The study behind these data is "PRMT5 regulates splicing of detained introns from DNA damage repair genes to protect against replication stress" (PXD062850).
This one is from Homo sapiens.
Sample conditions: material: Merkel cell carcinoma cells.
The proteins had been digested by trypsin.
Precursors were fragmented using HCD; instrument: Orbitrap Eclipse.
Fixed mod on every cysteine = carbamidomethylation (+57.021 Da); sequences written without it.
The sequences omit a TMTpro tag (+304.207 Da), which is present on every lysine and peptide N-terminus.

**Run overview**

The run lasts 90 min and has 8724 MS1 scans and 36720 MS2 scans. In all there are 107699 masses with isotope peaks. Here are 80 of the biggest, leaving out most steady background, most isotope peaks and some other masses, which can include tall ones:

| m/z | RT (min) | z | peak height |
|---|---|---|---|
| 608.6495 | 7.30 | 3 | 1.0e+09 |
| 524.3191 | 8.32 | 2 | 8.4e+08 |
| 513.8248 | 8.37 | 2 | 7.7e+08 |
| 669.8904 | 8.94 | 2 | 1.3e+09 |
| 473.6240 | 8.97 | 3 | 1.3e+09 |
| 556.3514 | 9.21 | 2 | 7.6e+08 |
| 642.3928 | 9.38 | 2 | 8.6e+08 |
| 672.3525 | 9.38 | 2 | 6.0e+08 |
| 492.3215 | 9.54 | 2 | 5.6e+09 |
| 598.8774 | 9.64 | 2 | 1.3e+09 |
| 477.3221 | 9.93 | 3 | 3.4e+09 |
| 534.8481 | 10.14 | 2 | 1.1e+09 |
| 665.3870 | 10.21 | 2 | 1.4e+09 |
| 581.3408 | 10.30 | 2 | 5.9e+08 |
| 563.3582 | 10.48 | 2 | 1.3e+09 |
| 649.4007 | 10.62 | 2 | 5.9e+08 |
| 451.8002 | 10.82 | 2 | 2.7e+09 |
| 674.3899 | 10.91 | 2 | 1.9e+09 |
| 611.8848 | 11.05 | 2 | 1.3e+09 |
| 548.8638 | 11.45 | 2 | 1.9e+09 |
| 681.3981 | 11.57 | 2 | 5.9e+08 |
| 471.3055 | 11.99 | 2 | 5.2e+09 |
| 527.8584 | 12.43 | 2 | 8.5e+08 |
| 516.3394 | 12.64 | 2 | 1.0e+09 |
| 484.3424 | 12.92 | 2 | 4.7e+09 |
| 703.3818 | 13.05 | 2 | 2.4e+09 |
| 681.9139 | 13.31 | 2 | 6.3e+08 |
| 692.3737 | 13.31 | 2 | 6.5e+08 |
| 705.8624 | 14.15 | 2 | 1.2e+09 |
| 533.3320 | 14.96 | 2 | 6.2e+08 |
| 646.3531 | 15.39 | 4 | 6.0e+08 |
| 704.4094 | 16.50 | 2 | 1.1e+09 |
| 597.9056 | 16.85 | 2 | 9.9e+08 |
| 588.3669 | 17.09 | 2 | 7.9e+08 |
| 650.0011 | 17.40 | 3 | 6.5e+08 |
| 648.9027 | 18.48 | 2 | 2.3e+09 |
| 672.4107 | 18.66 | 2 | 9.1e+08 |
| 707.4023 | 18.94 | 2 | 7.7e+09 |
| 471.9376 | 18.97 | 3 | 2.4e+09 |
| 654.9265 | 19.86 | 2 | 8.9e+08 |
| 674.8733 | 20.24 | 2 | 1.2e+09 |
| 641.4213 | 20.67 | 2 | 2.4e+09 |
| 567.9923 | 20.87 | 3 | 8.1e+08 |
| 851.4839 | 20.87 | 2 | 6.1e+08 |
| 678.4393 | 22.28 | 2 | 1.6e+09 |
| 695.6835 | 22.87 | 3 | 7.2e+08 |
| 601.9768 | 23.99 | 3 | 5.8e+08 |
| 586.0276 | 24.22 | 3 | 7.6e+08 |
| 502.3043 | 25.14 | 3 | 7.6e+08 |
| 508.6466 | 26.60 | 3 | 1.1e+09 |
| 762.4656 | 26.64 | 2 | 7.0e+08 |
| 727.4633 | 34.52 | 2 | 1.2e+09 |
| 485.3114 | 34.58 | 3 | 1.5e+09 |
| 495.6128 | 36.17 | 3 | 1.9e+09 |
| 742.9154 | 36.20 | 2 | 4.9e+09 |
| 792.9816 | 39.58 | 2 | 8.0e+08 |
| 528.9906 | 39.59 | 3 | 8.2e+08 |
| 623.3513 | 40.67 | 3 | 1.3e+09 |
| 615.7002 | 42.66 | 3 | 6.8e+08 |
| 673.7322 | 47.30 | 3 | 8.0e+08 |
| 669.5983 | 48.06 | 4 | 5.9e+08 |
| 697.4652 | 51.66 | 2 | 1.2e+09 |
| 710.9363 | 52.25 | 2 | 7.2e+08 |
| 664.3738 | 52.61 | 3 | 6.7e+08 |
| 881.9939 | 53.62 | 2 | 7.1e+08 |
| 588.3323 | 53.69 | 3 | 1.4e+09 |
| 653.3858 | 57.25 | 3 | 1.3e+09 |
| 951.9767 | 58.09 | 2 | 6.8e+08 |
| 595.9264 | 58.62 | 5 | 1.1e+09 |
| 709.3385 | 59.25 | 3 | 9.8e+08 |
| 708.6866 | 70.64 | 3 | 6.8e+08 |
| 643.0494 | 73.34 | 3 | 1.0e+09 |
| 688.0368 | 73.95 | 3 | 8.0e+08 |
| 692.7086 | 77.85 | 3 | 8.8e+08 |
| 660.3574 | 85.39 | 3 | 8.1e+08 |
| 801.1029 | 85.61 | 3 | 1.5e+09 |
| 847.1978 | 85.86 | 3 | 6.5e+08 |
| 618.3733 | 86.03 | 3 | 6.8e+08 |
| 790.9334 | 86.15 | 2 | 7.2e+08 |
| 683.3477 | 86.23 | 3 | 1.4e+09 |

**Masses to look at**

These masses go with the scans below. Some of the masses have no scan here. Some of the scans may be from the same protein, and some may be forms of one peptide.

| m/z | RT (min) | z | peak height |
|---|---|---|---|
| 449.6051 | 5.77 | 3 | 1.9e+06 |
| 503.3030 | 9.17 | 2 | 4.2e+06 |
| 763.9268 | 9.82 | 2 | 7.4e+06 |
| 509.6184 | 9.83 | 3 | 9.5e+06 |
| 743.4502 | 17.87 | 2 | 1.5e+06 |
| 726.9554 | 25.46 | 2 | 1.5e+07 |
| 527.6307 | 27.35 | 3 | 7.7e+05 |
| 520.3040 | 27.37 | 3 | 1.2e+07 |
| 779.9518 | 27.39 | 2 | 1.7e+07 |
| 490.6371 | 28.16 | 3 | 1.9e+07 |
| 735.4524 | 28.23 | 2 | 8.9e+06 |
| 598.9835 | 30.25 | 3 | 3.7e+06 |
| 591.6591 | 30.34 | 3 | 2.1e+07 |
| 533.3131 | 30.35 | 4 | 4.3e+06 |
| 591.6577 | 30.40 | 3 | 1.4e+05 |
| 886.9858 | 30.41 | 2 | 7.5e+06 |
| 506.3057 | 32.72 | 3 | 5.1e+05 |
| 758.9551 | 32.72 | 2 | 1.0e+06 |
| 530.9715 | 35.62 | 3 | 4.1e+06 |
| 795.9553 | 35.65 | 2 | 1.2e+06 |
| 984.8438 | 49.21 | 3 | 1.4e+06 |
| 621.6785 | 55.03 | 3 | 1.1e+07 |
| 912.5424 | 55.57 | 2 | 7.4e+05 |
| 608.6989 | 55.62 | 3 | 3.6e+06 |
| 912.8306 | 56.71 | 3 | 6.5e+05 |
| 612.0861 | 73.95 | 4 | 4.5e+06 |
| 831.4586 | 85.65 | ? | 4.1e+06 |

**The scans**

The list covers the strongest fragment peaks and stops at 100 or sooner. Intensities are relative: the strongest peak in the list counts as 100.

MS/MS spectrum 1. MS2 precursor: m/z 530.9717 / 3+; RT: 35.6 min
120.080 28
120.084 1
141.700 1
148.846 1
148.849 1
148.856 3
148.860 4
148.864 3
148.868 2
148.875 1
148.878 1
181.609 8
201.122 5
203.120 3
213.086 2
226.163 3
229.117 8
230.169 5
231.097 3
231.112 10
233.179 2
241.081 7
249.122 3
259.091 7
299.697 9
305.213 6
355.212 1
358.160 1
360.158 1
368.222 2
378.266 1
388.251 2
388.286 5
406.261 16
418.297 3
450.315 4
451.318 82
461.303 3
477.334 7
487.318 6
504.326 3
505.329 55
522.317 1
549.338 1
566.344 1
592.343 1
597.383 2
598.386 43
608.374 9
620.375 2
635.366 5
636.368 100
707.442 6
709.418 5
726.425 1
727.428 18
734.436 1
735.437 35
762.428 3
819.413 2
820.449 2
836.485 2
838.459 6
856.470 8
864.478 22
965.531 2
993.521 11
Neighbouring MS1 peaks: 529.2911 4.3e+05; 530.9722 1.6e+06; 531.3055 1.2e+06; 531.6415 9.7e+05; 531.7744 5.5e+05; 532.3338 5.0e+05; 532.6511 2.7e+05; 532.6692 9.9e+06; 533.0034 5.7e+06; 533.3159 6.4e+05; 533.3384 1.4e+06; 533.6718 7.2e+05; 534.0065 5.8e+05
Fragment assignments: {"451.318": "y1", "226.163": "y1(2+)", "598.386": "y2", "299.697": "y2(2+)", "727.428": "y3", "856.470": "y4", "406.261": "b1", "505.329": "b2", "636.368": "b3", "735.437": "b4", "864.478": "b5", "993.521": "b6", "709.418": "y3-H2O", "355.212": "y3-H2O(2+)", "838.459": "y4-H2O", "487.318": "b2-H2O", "378.266": "a1", "477.334": "a2", "608.374": "a3", "707.442": "a4", "836.485": "a5", "965.531": "a6", "201.122": "int. VE-CO", "229.117": "int. VE", "231.097": "int. EE-CO", "241.081": "int. EE-H2O", "259.091": "int. EE", "358.160": "int. VEE", "360.158": "int. MVE", "120.080": "Imm-F", "305.213": "tag ion"}
Possible peptides:
  TVMVEEFK (prob. 99%)
Protein: Poly(A) polymerase gamma (PAPOLG, Q9BWT3)

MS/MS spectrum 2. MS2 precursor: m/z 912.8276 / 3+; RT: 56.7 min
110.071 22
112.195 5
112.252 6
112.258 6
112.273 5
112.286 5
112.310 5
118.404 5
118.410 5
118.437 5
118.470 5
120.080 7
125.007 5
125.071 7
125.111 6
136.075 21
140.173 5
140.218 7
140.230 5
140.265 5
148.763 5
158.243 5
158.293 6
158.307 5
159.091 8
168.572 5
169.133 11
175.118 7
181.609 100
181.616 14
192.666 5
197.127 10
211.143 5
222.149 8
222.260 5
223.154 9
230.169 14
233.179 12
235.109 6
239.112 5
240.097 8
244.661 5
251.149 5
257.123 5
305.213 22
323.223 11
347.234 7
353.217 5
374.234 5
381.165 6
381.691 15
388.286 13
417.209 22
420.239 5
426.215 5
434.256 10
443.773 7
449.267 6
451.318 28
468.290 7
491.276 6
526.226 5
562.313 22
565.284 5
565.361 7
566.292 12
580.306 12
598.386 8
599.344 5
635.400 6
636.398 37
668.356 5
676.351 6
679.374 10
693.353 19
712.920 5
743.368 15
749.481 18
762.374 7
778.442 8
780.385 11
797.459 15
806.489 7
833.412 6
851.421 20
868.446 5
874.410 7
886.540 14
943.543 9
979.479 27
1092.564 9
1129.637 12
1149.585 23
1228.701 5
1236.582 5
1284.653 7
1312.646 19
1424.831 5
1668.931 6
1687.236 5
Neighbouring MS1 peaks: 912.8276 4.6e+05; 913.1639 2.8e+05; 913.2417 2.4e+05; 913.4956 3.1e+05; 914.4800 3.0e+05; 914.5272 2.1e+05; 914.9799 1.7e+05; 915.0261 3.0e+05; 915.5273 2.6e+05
Fragment assignments: {"451.318": "y1", "565.361": "y2", "636.398": "y3", "749.481": "y4", "886.540": "y5", "443.773": "y5(2+)", "1129.637": "y7", "1228.701": "y8", "1424.831": "y10", "712.920": "y10(2+)", "434.256": "b1", "491.276": "b2", "562.313": "b3", "693.353": "b4", "780.385": "b5", "851.421": "b6", "979.479": "b7", "1092.564": "b8", "1149.585": "b9", "1312.646": "b10", "762.374": "b5-H2O", "833.412": "b6-H2O", "1284.653": "a10", "353.217": "int. PVVG", "381.165": "int. GWH", "417.209": "int. GYPV", "676.351": "int. PVVGWH", "110.071": "Imm-H", "136.075": "Imm-Y", "159.091": "Imm-W", "305.213": "tag ion"}
Possible peptides:
  EGAMSAQLGYPVVGWHIANK (prob. 99%)
Protein: Dystroglycan 1 (DAG1, Q14118)

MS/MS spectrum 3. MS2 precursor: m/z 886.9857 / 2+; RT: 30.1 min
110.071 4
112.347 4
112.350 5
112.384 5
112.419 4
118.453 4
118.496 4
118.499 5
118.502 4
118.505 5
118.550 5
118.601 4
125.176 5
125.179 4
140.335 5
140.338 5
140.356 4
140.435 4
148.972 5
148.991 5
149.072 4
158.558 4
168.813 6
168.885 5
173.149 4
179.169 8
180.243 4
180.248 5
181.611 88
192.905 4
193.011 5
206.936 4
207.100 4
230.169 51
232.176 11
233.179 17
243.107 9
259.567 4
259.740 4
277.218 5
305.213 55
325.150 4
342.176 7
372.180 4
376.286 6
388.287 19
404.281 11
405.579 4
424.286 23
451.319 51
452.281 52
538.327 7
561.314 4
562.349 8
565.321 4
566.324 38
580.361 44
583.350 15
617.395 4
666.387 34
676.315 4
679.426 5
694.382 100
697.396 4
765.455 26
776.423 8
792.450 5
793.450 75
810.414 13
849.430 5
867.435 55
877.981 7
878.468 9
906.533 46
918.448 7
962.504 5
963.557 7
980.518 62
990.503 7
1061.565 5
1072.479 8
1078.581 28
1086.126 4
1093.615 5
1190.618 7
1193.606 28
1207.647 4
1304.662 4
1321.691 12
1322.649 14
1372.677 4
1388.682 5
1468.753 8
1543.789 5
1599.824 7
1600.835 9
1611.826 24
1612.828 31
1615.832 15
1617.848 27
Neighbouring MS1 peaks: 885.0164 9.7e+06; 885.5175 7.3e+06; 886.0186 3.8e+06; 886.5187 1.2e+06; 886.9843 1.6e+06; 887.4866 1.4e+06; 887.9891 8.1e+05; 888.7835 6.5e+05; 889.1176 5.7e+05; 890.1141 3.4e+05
Fragment assignments: {"451.319": "y1", "580.361": "y2", "810.414": "y4", "867.435": "y5", "980.518": "y6", "1207.647": "y8", "1321.691": "y9", "452.281": "b1", "566.324": "b2", "694.382": "b3", "793.450": "b4", "906.533": "b5", "963.557": "b6", "1078.581": "b7", "1193.606": "b8", "1322.649": "b9", "562.349": "y2-H2O", "849.430": "y5-H2O", "962.504": "y6-H2O", "1190.618": "y8-NH3", "776.423": "b4-NH3", "424.286": "a1", "538.327": "a2", "666.387": "a3", "765.455": "a4", "877.981": "p-H2O(2+)", "878.468": "p-NH3(2+)", "243.107": "int. NQ", "342.176": "int. NQV", "305.213": "tag ion"}
Possible peptides:
  FNQVLGDDEK (prob. 99%)
Protein: Sister chromatid cohesion protein PDS5 homolog A (PDS5A, Q29RF7)

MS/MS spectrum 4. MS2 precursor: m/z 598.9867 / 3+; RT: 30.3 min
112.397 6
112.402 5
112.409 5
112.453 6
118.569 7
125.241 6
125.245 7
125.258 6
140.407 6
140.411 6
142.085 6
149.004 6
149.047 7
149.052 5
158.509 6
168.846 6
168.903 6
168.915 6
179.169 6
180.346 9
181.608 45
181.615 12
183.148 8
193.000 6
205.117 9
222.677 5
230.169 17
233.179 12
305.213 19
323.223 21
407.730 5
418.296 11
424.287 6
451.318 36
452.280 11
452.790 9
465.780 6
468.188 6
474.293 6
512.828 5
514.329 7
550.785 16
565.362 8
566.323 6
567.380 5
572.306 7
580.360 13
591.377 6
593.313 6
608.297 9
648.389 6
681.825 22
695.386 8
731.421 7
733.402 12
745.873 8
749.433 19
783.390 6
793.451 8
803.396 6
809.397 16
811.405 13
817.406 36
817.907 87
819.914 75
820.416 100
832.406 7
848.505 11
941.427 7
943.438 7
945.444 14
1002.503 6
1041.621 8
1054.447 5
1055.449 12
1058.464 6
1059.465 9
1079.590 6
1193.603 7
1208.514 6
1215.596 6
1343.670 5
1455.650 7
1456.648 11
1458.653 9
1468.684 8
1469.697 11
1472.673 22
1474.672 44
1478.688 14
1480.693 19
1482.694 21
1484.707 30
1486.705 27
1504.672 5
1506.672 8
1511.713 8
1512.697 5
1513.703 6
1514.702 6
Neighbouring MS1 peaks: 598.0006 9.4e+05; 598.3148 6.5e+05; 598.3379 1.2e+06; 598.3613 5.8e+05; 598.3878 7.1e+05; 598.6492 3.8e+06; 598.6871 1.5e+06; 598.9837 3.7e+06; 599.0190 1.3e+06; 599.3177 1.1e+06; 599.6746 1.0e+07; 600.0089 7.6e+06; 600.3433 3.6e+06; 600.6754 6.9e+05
Fragment assignments: {"451.318": "y1", "580.360": "y2", "695.386": "y3", "1002.503": "y6", "1343.670": "y9", "452.280": "b1", "566.323": "b2", "793.451": "b4", "1215.596": "b8", "424.287": "a1", "593.313": "p-NH3(3+)", "305.213": "tag ion"}
Possible peptides:
  FNQVLGDDEK, carrying a sodium ion in place of a proton (+21.982 Da) at an undetermined site (prob. 40%)
  something else (prob. 60%)
Protein: Sister chromatid cohesion protein PDS5 homolog A (PDS5A, Q29RF7), if the peptide is right

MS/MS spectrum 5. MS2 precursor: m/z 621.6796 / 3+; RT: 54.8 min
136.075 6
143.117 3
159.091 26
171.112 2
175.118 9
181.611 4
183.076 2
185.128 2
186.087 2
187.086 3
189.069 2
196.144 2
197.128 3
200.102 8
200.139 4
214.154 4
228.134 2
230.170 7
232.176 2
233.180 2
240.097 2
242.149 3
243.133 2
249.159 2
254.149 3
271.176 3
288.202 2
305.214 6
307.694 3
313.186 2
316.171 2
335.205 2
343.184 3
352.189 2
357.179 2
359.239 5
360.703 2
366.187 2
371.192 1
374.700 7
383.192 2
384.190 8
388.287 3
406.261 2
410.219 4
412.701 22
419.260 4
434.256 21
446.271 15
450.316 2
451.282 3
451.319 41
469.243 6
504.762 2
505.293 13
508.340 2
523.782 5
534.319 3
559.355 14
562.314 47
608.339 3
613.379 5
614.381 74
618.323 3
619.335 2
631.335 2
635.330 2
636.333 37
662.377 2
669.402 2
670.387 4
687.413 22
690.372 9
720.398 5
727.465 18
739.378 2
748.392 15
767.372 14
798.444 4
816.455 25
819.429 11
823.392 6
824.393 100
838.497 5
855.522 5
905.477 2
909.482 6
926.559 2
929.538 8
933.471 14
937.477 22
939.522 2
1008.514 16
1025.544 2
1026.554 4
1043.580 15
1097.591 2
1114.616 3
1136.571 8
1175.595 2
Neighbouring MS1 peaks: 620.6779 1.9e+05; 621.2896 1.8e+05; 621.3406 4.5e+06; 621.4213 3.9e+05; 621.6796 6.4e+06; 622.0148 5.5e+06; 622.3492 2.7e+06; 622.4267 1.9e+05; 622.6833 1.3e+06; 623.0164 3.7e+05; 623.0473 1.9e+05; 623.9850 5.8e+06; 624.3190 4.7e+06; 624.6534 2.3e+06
Fragment assignments: {"451.319": "y1", "614.381": "y2", "307.694": "y2(2+)", "727.465": "y3", "855.522": "y4", "926.559": "y5", "434.256": "b1", "505.293": "b2", "636.333": "b3", "767.372": "b4", "824.393": "b5", "937.477": "b6", "1008.514": "b7", "1136.571": "b8", "838.497": "y4-NH3", "618.323": "b3-H2O", "406.261": "a1", "608.339": "a3", "739.378": "a4", "909.482": "a6", "143.117": "int. GL-CO", "171.112": "int. GL", "185.128": "int. LA", "189.069": "int. MG", "200.102": "int. AQ", "214.154": "int. QL-CO", "242.149": "int. QL", "313.186": "int. LAQ", "136.075": "Imm-Y", "305.214": "tag ion"}
Possible peptides:
  EAMMGLAQLYK (prob. 50%)
  EAMMGLAQIYK (prob. 50%)
Protein: Sister chromatid cohesion protein PDS5 homolog A (PDS5A, Q29RF7) (or a close relative)
Further peaks fit a co-eluting peptide: EQWANLEQLSAIR, 3+, precursor 621.34. Ions: y1 175.118, y2 288.202, y3 359.239, y4 446.271, y5 559.355, b2 562.314, y6 687.413, b3 748.392, y7 816.455, b4 819.429, y8 929.538, b5 933.471, y9 1043.580, y10 1114.616, b7 1175.595

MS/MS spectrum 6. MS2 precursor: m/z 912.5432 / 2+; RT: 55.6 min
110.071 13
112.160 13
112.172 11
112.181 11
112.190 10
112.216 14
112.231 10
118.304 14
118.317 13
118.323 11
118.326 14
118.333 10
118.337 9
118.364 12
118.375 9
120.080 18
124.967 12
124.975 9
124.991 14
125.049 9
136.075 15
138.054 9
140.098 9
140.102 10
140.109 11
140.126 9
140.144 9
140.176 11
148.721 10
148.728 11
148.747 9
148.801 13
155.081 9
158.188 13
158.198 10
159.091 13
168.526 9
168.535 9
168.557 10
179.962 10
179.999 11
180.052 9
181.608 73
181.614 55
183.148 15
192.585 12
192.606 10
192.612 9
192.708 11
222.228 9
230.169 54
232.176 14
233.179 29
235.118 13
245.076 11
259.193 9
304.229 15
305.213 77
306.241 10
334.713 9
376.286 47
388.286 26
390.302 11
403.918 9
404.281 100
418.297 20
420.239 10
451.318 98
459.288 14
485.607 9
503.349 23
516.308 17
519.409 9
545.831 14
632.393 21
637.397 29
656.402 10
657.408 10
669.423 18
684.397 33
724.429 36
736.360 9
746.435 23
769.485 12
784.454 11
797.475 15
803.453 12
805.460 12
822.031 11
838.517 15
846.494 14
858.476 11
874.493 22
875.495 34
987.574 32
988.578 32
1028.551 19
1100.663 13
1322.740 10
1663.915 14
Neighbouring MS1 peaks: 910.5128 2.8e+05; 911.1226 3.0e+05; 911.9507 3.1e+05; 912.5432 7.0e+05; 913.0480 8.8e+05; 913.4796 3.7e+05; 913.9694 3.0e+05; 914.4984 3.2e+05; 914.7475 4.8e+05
Fragment assignments: {"451.318": "y1", "637.397": "y2", "724.429": "y3", "404.281": "b1", "503.349": "b2", "632.393": "b3", "746.435": "b4", "803.453": "b5", "874.493": "b6", "987.574": "b7", "1100.663": "b8", "376.286": "a1", "846.494": "a6", "159.091": "Imm-W", "305.213": "tag ion", "988.578": "b7+i"}
Possible peptides:
  VVENGALLSWK (prob. 99%)
Protein: Dystroglycan 1 (DAG1, Q14118)

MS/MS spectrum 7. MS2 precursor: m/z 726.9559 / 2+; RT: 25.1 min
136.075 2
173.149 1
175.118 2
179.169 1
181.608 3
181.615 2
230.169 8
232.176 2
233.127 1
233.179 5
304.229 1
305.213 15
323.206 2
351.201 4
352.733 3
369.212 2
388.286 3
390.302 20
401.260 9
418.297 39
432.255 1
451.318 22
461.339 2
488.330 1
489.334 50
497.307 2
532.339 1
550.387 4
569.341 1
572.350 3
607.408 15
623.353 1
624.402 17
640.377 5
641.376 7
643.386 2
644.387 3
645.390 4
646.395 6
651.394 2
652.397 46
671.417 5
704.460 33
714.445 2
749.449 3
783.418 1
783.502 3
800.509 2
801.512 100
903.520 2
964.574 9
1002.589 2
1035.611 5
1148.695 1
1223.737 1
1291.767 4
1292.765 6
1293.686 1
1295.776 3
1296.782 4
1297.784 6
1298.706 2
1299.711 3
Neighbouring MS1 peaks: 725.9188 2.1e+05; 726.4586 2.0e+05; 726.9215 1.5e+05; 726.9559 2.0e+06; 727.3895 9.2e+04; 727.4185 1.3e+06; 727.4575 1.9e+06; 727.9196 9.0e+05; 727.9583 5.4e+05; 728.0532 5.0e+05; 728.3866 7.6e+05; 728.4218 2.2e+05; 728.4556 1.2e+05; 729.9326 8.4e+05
Fragment assignments: {"451.318": "y1", "550.387": "y2", "607.408": "y3", "704.460": "y4", "352.733": "y4(2+)", "801.512": "y5", "401.260": "y5(2+)", "964.574": "y6", "1035.611": "y7", "418.297": "b1", "489.334": "b2", "652.397": "b3", "749.449": "b4", "903.520": "b6", "1002.589": "b7", "390.302": "a1", "461.339": "a2", "624.402": "a3", "351.201": "int. PPGV", "136.075": "Imm-Y", "305.213": "tag ion"}
Possible peptides:
  IAYPPGVK (prob. 99%)
Protein: Sister chromatid cohesion protein PDS5 homolog A (PDS5A, Q29RF7)

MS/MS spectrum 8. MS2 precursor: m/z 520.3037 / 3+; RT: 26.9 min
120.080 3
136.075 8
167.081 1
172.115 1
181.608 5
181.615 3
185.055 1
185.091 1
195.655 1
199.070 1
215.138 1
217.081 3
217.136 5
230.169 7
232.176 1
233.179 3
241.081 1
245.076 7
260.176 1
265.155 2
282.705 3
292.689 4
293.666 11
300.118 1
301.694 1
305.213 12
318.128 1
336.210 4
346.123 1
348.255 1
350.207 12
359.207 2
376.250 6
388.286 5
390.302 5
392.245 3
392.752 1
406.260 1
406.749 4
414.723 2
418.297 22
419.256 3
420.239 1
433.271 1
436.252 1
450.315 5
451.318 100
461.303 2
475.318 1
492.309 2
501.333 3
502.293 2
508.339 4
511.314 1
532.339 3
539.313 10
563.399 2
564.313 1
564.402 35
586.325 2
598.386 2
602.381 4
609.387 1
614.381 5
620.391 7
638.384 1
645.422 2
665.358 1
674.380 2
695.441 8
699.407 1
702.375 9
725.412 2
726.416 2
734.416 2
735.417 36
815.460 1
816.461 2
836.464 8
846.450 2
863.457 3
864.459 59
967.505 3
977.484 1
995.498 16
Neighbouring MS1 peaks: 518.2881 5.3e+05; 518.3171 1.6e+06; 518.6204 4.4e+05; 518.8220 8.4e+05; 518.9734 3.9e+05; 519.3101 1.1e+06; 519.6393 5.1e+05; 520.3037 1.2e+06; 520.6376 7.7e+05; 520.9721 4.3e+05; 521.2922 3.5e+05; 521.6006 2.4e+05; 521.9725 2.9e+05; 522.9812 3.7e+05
Fragment assignments: {"451.318": "y1", "564.402": "y2", "282.705": "y2(2+)", "695.441": "y3", "418.297": "b1", "620.391": "b3", "735.417": "b4", "864.459": "b5", "995.498": "b6", "501.333": "b2-H2O", "602.381": "b3-H2O", "846.450": "b5-H2O", "977.484": "b6-H2O", "390.302": "a1", "836.464": "a5", "967.505": "a6", "199.070": "int. TD-H2O", "217.081": "int. TD", "245.076": "int. DE", "300.118": "int. TTD-H2O", "318.128": "int. TTD", "346.123": "int. TDE", "305.213": "tag ion"}
Possible peptides:
  ITTDEMIK (prob. 99%)
Protein: Sister chromatid cohesion protein PDS5 homolog A (PDS5A, Q29RF7)

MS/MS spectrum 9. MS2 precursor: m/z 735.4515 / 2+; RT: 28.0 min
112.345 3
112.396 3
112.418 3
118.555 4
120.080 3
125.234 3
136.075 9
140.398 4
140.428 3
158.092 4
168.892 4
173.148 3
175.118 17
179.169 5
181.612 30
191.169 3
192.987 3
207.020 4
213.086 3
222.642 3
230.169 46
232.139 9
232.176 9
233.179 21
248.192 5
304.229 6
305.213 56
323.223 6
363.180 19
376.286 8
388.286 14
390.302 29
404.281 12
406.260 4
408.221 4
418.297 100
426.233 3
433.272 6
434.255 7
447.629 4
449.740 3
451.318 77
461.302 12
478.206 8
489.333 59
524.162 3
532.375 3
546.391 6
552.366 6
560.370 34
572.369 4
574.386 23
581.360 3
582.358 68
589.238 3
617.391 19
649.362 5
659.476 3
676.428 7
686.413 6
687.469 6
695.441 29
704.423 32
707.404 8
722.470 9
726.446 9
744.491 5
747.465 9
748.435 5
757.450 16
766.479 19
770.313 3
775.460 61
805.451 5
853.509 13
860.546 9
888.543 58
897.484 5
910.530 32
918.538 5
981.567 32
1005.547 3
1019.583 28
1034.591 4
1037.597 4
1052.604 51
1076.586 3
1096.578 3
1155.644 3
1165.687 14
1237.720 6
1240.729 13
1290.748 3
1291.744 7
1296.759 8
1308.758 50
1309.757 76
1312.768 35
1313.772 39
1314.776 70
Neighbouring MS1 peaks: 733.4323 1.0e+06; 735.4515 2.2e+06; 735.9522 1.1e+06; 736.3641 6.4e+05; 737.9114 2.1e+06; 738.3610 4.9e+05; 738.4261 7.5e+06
Fragment assignments: {"451.318": "y1", "582.358": "y2", "695.441": "y3", "766.479": "y4", "853.509": "y5", "910.530": "y6", "981.567": "y7", "1052.604": "y8", "418.297": "b1", "489.333": "b2", "560.370": "b3", "617.391": "b4", "704.423": "b5", "775.460": "b6", "888.543": "b7", "1019.583": "b8", "1034.591": "y8-H2O", "686.413": "b5-H2O", "757.450": "b6-H2O", "390.302": "a1", "532.375": "a3", "676.428": "a5", "747.465": "a6", "860.546": "a7", "726.446": "p-H2O(2+)", "305.213": "tag ion"}
Possible peptides:
  LAAGSAIMK (prob. 99%)
Protein: Sister chromatid cohesion protein PDS5 homolog A (PDS5A, Q29RF7)

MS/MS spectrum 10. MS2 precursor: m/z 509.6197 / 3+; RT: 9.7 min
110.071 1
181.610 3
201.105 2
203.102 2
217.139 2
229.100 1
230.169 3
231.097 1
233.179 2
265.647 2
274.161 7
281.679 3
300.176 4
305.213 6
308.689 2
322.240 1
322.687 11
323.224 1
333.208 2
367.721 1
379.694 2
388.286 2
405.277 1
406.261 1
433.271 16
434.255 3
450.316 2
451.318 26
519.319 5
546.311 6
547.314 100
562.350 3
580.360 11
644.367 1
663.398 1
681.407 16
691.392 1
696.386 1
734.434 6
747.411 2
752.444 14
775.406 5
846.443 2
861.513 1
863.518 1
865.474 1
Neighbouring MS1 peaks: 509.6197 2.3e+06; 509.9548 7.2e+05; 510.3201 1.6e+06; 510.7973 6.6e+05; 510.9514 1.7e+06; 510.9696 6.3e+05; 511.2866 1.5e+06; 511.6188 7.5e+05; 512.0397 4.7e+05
Fragment assignments: {"451.318": "y1", "580.360": "y2", "681.407": "y3", "752.444": "y4", "433.271": "b1", "547.314": "b2", "644.367": "b3", "775.406": "b4", "846.443": "b5", "562.350": "y2-H2O", "281.679": "y2-H2O(2+)", "663.398": "y3-H2O", "734.434": "y4-H2O", "367.721": "y4-H2O(2+)", "865.474": "y5-H2O", "405.277": "a1", "519.319": "a2", "747.411": "a4", "201.105": "int. PM-CO", "203.102": "int. TE-CO", "229.100": "int. PM", "231.097": "int. TE", "305.213": "tag ion"}
Possible peptides:
  QNPMATEK (prob. 99%)
Protein: Sister chromatid cohesion protein PDS5 homolog A (PDS5A, Q29RF7)

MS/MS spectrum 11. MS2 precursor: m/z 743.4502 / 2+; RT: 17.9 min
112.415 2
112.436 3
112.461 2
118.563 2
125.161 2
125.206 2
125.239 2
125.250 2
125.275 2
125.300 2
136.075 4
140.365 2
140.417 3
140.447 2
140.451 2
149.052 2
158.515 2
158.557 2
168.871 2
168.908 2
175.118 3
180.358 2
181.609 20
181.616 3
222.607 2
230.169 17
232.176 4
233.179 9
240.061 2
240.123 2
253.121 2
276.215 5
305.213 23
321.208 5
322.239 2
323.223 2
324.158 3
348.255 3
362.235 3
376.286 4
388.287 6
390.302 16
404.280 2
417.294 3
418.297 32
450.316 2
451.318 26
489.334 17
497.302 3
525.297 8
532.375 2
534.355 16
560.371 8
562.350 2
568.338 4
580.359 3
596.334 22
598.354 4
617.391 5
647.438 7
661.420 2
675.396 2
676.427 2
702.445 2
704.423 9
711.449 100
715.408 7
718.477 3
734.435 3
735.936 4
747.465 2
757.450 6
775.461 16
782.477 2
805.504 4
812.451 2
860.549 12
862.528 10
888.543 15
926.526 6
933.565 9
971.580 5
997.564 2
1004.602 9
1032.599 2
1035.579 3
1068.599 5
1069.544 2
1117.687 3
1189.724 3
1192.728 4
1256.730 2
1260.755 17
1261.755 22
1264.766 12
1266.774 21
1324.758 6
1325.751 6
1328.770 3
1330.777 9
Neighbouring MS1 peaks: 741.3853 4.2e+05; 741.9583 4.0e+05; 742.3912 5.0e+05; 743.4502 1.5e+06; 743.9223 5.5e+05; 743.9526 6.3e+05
Against scan 9, the neutral mass is about 16.00 Da heavier. Recurring here: scan 9's b1, b2, b3, b4, b5, b6, b7 and y1. Shifted by that mass: that scan's b8 to 1035.579, y2 to 598.354, y4 to 782.477, y6 to 926.526, y7 to 997.564.
Fragment assignments: {"451.318": "y1", "598.354": "y2", "782.477": "y4", "926.526": "y6", "997.564": "y7", "1068.599": "y8", "418.297": "b1", "489.334": "b2", "560.371": "b3", "617.391": "b4", "704.423": "b5", "775.461": "b6", "888.543": "b7", "1035.579": "b8", "534.355": "y2-CH4SO", "647.438": "y3-CH4SO", "718.477": "y4-CH4SO", "805.504": "y5-CH4SO", "862.528": "y6-CH4SO", "933.565": "y7-CH4SO", "1004.602": "y8-CH4SO", "757.450": "b6-H2O", "971.580": "b8-CH4SO", "390.302": "a1", "532.375": "a3", "676.427": "a5", "747.465": "a6", "860.549": "a7", "711.449": "p-CH4SO(2+)", "305.213": "tag ion"}
Possible peptides:
  LAAGSAIM(+15.99)K (prob. 99%)
Protein: Sister chromatid cohesion protein PDS5 homolog A (PDS5A, Q29RF7)

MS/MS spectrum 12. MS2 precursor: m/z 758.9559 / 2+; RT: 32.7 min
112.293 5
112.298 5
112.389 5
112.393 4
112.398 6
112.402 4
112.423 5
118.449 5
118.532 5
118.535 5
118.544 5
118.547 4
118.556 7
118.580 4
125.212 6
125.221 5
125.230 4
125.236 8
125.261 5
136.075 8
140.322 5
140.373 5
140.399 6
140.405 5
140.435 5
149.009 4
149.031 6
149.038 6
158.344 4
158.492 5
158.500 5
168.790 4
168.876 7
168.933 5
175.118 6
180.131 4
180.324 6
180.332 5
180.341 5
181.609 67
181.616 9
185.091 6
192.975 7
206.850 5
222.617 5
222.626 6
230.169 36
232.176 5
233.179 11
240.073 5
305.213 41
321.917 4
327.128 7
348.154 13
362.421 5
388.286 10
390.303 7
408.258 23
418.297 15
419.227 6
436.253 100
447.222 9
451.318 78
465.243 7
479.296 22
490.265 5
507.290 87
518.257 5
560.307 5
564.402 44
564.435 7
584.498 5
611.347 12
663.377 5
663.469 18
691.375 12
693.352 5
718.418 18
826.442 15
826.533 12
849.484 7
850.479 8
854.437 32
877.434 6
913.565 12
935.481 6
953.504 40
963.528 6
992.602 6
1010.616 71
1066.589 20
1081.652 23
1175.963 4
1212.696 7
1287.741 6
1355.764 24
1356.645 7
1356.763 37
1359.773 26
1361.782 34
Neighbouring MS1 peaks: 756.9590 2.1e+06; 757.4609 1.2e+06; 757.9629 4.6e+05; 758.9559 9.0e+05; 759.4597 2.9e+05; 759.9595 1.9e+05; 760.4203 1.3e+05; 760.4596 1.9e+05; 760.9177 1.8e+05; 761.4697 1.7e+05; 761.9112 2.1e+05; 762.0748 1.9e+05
Fragment assignments: {"451.318": "y1", "564.402": "y2", "663.469": "y3", "826.533": "y4", "913.565": "y5", "1010.616": "y6", "1081.652": "y7", "436.253": "b1", "507.290": "b2", "691.375": "b4", "854.437": "b5", "953.504": "b6", "1066.589": "b7", "992.602": "y6-H2O", "408.258": "a1", "479.296": "a2", "663.377": "a4", "826.442": "a5", "185.091": "int. PS", "348.154": "int. PSY", "447.222": "int. PSYV", "560.307": "int. PSYVL", "136.075": "Imm-Y", "305.213": "tag ion"}
Possible peptides:
  MAPSYVLK (prob. 99%)
Protein: Ubiquitin carboxyl-terminal hydrolase 20 (USP20, Q9Y2K6)

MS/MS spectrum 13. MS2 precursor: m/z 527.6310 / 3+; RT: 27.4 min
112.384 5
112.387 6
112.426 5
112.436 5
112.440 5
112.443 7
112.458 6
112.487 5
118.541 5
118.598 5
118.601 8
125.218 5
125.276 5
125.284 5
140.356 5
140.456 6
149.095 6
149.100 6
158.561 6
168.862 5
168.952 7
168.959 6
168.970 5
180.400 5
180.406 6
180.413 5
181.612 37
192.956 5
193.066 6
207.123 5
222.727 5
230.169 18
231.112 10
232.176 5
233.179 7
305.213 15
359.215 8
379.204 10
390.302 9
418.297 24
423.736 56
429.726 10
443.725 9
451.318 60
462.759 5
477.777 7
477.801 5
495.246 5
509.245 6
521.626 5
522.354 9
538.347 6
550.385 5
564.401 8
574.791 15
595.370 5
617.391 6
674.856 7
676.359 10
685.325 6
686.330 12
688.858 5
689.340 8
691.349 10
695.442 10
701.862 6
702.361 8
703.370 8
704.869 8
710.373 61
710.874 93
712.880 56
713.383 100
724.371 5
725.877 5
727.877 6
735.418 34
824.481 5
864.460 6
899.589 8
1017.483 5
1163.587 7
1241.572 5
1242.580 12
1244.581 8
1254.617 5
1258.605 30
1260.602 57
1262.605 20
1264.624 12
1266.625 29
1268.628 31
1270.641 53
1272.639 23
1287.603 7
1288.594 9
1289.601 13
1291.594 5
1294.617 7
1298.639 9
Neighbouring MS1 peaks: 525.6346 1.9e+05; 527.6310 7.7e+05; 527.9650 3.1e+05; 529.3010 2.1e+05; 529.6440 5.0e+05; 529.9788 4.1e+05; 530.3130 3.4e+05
Against scan 8, the neutral mass is about 21.98 Da heavier. Shared peaks include scan 8's b1, b4, y1, y2 and y3. Moved by the same mass: that scan's b6 to 1017.483.
Fragment assignments: {"451.318": "y1", "564.401": "y2", "695.442": "y3", "423.736": "y4(2+)", "1163.587": "y7", "418.297": "b1", "735.418": "b4", "1017.483": "b6", "390.302": "a1", "521.626": "p-H2O(3+)", "305.213": "tag ion"}
Possible peptides:
  ITTDEMIK with a sodium ion in place of a proton (+21.982 Da) (unlocalised) (prob. 90%)
Protein: Sister chromatid cohesion protein PDS5 homolog A (PDS5A, Q29RF7)

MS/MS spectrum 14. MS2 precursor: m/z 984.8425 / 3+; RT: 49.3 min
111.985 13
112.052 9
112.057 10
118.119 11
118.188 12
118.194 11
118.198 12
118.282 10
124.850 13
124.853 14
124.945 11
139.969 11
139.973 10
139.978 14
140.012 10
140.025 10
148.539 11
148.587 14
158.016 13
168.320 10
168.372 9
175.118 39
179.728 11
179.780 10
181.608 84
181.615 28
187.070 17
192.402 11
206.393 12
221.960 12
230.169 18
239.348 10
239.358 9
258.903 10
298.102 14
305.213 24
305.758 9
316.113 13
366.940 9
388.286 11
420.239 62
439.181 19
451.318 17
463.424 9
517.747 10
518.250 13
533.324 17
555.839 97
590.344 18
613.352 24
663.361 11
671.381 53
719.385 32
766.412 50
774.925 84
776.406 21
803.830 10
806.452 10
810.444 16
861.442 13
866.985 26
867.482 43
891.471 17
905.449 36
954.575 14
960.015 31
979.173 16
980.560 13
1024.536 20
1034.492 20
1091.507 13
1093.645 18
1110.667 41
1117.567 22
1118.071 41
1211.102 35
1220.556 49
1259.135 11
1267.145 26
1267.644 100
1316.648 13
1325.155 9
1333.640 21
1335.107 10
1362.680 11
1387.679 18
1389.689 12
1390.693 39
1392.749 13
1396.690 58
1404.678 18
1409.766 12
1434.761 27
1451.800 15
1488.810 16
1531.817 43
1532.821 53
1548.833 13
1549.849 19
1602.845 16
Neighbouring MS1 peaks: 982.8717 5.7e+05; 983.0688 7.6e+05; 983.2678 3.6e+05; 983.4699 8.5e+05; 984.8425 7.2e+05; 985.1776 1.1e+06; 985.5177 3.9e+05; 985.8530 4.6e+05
Fragment assignments: {"175.118": "y1", "671.381": "y6", "1110.667": "y10", "555.839": "y10(2+)", "613.352": "y11(2+)", "1451.800": "y13", "1548.833": "y14", "774.925": "y14(2+)", "810.444": "y15(2+)", "866.985": "y16(2+)", "960.015": "y18(2+)", "1024.536": "y19(2+)", "1117.567": "y21(2+)", "1267.145": "y24(2+)", "420.239": "b1", "533.324": "b2", "590.344": "b3", "719.385": "b4", "776.406": "b5", "905.449": "b6", "1034.492": "b7", "1091.507": "b8", "1220.556": "b9", "1333.640": "b10", "1404.678": "b11", "867.482": "y8-NH3", "980.560": "y9-NH3", "1093.645": "y10-NH3", "1434.761": "y13-NH3", "1531.817": "y14-NH3", "766.412": "y14-NH3(2+)", "1602.845": "y15-NH3", "979.173": "p-NH3(3+)", "187.070": "int. GE", "298.102": "int. EGE-H2O", "316.113": "int. EGE", "439.181": "int. PPED", "305.213": "tag ion", "1118.071": "y21(2+)+i", "1532.821": "y14-NH3+i", "1549.849": "y14+i"}
Possible peptides:
  DLGEGEEGELAPPEDLLGRPQALSR (prob. 99%)
Protein: Reticulophagy regulator 2 (RETREG2, Q8NC44)

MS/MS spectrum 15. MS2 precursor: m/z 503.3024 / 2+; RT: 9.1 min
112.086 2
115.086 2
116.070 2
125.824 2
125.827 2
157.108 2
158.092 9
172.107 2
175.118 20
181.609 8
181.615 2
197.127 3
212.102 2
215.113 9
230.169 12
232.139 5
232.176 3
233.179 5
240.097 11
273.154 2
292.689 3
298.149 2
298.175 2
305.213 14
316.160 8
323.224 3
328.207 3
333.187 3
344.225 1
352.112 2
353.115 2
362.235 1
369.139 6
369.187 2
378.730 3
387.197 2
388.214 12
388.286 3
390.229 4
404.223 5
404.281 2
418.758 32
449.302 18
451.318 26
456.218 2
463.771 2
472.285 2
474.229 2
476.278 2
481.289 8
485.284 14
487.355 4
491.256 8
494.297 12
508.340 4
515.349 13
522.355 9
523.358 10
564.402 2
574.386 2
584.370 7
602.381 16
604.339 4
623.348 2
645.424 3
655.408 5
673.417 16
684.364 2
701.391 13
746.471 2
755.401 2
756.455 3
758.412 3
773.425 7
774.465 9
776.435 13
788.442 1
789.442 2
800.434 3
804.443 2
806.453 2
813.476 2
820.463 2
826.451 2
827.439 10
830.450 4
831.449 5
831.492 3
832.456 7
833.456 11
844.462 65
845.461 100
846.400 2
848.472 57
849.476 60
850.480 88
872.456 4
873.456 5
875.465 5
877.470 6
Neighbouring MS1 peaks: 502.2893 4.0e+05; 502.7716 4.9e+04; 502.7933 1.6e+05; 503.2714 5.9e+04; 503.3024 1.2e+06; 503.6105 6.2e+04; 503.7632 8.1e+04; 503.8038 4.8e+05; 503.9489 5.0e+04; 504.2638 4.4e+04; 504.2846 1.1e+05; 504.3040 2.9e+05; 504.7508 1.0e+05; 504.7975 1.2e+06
Fragment assignments: {"175.118": "y1", "232.139": "y2", "333.187": "y3", "404.223": "y4", "491.256": "y5", "604.339": "y6", "515.349": "b2", "602.381": "b3", "673.417": "b4", "774.465": "b5", "831.492": "b6", "157.108": "y1-H2O", "158.092": "y1-NH3", "215.113": "y2-NH3", "316.160": "y3-NH3", "387.197": "y4-NH3", "474.229": "y5-NH3", "584.370": "b3-H2O", "655.408": "b4-H2O", "756.455": "b5-H2O", "813.476": "b6-H2O", "487.355": "a2", "574.386": "a3", "645.424": "a4", "746.471": "a5", "494.297": "p-H2O(2+)", "112.086": "Imm-R-NH3", "305.213": "tag ion"}
Possible peptides:
  PLSATGR (prob. 99%)
Protein: Sister chromatid cohesion protein PDS5 homolog A (PDS5A, Q29RF7)

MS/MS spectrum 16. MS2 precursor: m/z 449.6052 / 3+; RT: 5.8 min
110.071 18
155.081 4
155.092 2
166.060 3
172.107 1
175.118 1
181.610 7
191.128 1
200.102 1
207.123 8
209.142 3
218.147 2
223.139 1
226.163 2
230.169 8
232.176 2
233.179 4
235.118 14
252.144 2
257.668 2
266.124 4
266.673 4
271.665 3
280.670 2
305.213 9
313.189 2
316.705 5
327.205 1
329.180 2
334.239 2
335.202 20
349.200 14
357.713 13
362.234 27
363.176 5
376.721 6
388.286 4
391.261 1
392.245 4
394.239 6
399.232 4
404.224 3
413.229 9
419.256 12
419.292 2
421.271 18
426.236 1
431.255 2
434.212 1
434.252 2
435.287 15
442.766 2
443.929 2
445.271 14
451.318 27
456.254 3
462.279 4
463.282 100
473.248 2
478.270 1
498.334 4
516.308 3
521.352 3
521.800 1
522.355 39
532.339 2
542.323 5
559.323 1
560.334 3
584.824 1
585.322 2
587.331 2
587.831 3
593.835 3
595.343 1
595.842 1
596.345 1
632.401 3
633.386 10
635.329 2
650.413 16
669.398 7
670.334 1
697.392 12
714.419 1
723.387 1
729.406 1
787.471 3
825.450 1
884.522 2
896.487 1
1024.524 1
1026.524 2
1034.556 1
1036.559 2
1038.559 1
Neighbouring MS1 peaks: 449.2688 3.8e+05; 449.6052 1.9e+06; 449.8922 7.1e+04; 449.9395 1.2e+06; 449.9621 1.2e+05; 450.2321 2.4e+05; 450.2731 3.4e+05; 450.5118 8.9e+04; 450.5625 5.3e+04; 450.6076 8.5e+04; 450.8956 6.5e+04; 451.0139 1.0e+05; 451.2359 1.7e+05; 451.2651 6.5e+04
Fragment assignments: {"451.318": "y1", "226.163": "y1(2+)", "522.355": "y2", "650.413": "y3", "787.471": "y4", "394.239": "y4(2+)", "884.522": "y5", "442.766": "y5(2+)", "362.234": "b1", "463.282": "b2", "560.334": "b3", "697.392": "b4", "349.200": "b4(2+)", "825.450": "b5", "413.229": "b5(2+)", "896.487": "b6", "632.401": "y3-H2O", "633.386": "y3-NH3", "434.252": "y5-NH3(2+)", "445.271": "b2-H2O", "542.323": "b3-H2O", "404.224": "b5-H2O(2+)", "334.239": "a1", "435.287": "a2", "532.339": "a3", "669.398": "a4", "443.929": "p-NH3(3+)", "172.107": "int. QA-CO", "200.102": "int. QA", "207.123": "int. PH-CO", "235.118": "int. PH", "266.124": "int. HQ", "363.176": "int. PHQ", "434.212": "int. PHQA", "110.071": "Imm-H", "305.213": "tag ion"}
Possible peptides:
  GTPHQAK (prob. 99%)
Protein: Sister chromatid cohesion protein PDS5 homolog A (PDS5A, Q29RF7)

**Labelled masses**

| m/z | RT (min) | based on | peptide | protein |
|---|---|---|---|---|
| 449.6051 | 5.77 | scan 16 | GTPHQAK | PDS5A |
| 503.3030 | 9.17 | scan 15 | PLSATGR | PDS5A |
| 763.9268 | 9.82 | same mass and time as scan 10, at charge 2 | QNPMATEK | PDS5A |
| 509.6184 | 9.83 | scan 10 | QNPMATEK | PDS5A |
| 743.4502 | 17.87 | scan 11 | LAAGSAIM(+15.99)K | PDS5A |
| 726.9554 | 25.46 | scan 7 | IAYPPGVK | PDS5A |
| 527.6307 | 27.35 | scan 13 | ITTDEMIK and a sodium ion in place of a proton (+21.982 Da), position not fixed by the fragments | PDS5A |
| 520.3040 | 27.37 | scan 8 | ITTDEMIK | PDS5A |
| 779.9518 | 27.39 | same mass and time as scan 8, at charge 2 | ITTDEMIK | PDS5A |
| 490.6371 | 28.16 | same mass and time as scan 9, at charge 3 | LAAGSAIMK | PDS5A |
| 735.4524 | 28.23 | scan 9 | LAAGSAIMK | PDS5A |
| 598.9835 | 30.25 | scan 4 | FNQVLGDDEK plus a sodium ion in place of a proton (+21.982 Da), site not determined (only a guess) | PDS5A, if the peptide is right |
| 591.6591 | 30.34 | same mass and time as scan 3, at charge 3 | FNQVLGDDEK | PDS5A |
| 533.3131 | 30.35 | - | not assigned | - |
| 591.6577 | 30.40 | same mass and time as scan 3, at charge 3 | FNQVLGDDEK | PDS5A |
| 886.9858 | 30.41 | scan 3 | FNQVLGDDEK | PDS5A |
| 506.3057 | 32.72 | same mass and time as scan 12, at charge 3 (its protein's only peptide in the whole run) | MAPSYVLK | USP20 (rests on one peptide) |
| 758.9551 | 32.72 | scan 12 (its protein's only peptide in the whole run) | MAPSYVLK | USP20 (rests on one peptide) |
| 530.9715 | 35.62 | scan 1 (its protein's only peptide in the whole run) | TVMVEEFK | PAPOLG (rests on one peptide) |
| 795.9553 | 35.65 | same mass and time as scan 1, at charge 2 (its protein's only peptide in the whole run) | TVMVEEFK | PAPOLG (rests on one peptide) |
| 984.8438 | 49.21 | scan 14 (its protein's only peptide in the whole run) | DLGEGEEGELAPPEDLLGRPQALSR | RETREG2 (rests on one peptide) |
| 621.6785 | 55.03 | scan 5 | EAMMGLAQLYK (I or L uncertain) | PDS5A (or a close relative) |
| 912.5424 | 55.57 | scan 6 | VVENGALLSWK | DAG1 |
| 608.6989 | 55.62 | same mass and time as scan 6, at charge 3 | VVENGALLSWK | DAG1 |
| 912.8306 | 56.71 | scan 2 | EGAMSAQLGYPVVGWHIANK | DAG1 |
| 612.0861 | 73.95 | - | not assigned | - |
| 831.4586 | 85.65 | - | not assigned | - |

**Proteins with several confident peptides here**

- Scans 2 and 6: 2 peptides of Dystroglycan 1 (DAG1, Q14118). These scans cover residues 251-261 and 283-302 of its 895 residues.
- Scans 3, 5, 7, 8, 9, 10, 11, 13, 15 and 16: 8 peptides of Sister chromatid cohesion protein PDS5 homolog A (PDS5A, Q29RF7). These scans cover residues 23-30, 36-43, 417-427, 559-568, 731-737, 890-898, 985-992 and 1147-1153 of its 1337 residues. 1 of the peptides could also come from a close relative. Scan 4 may belong here too.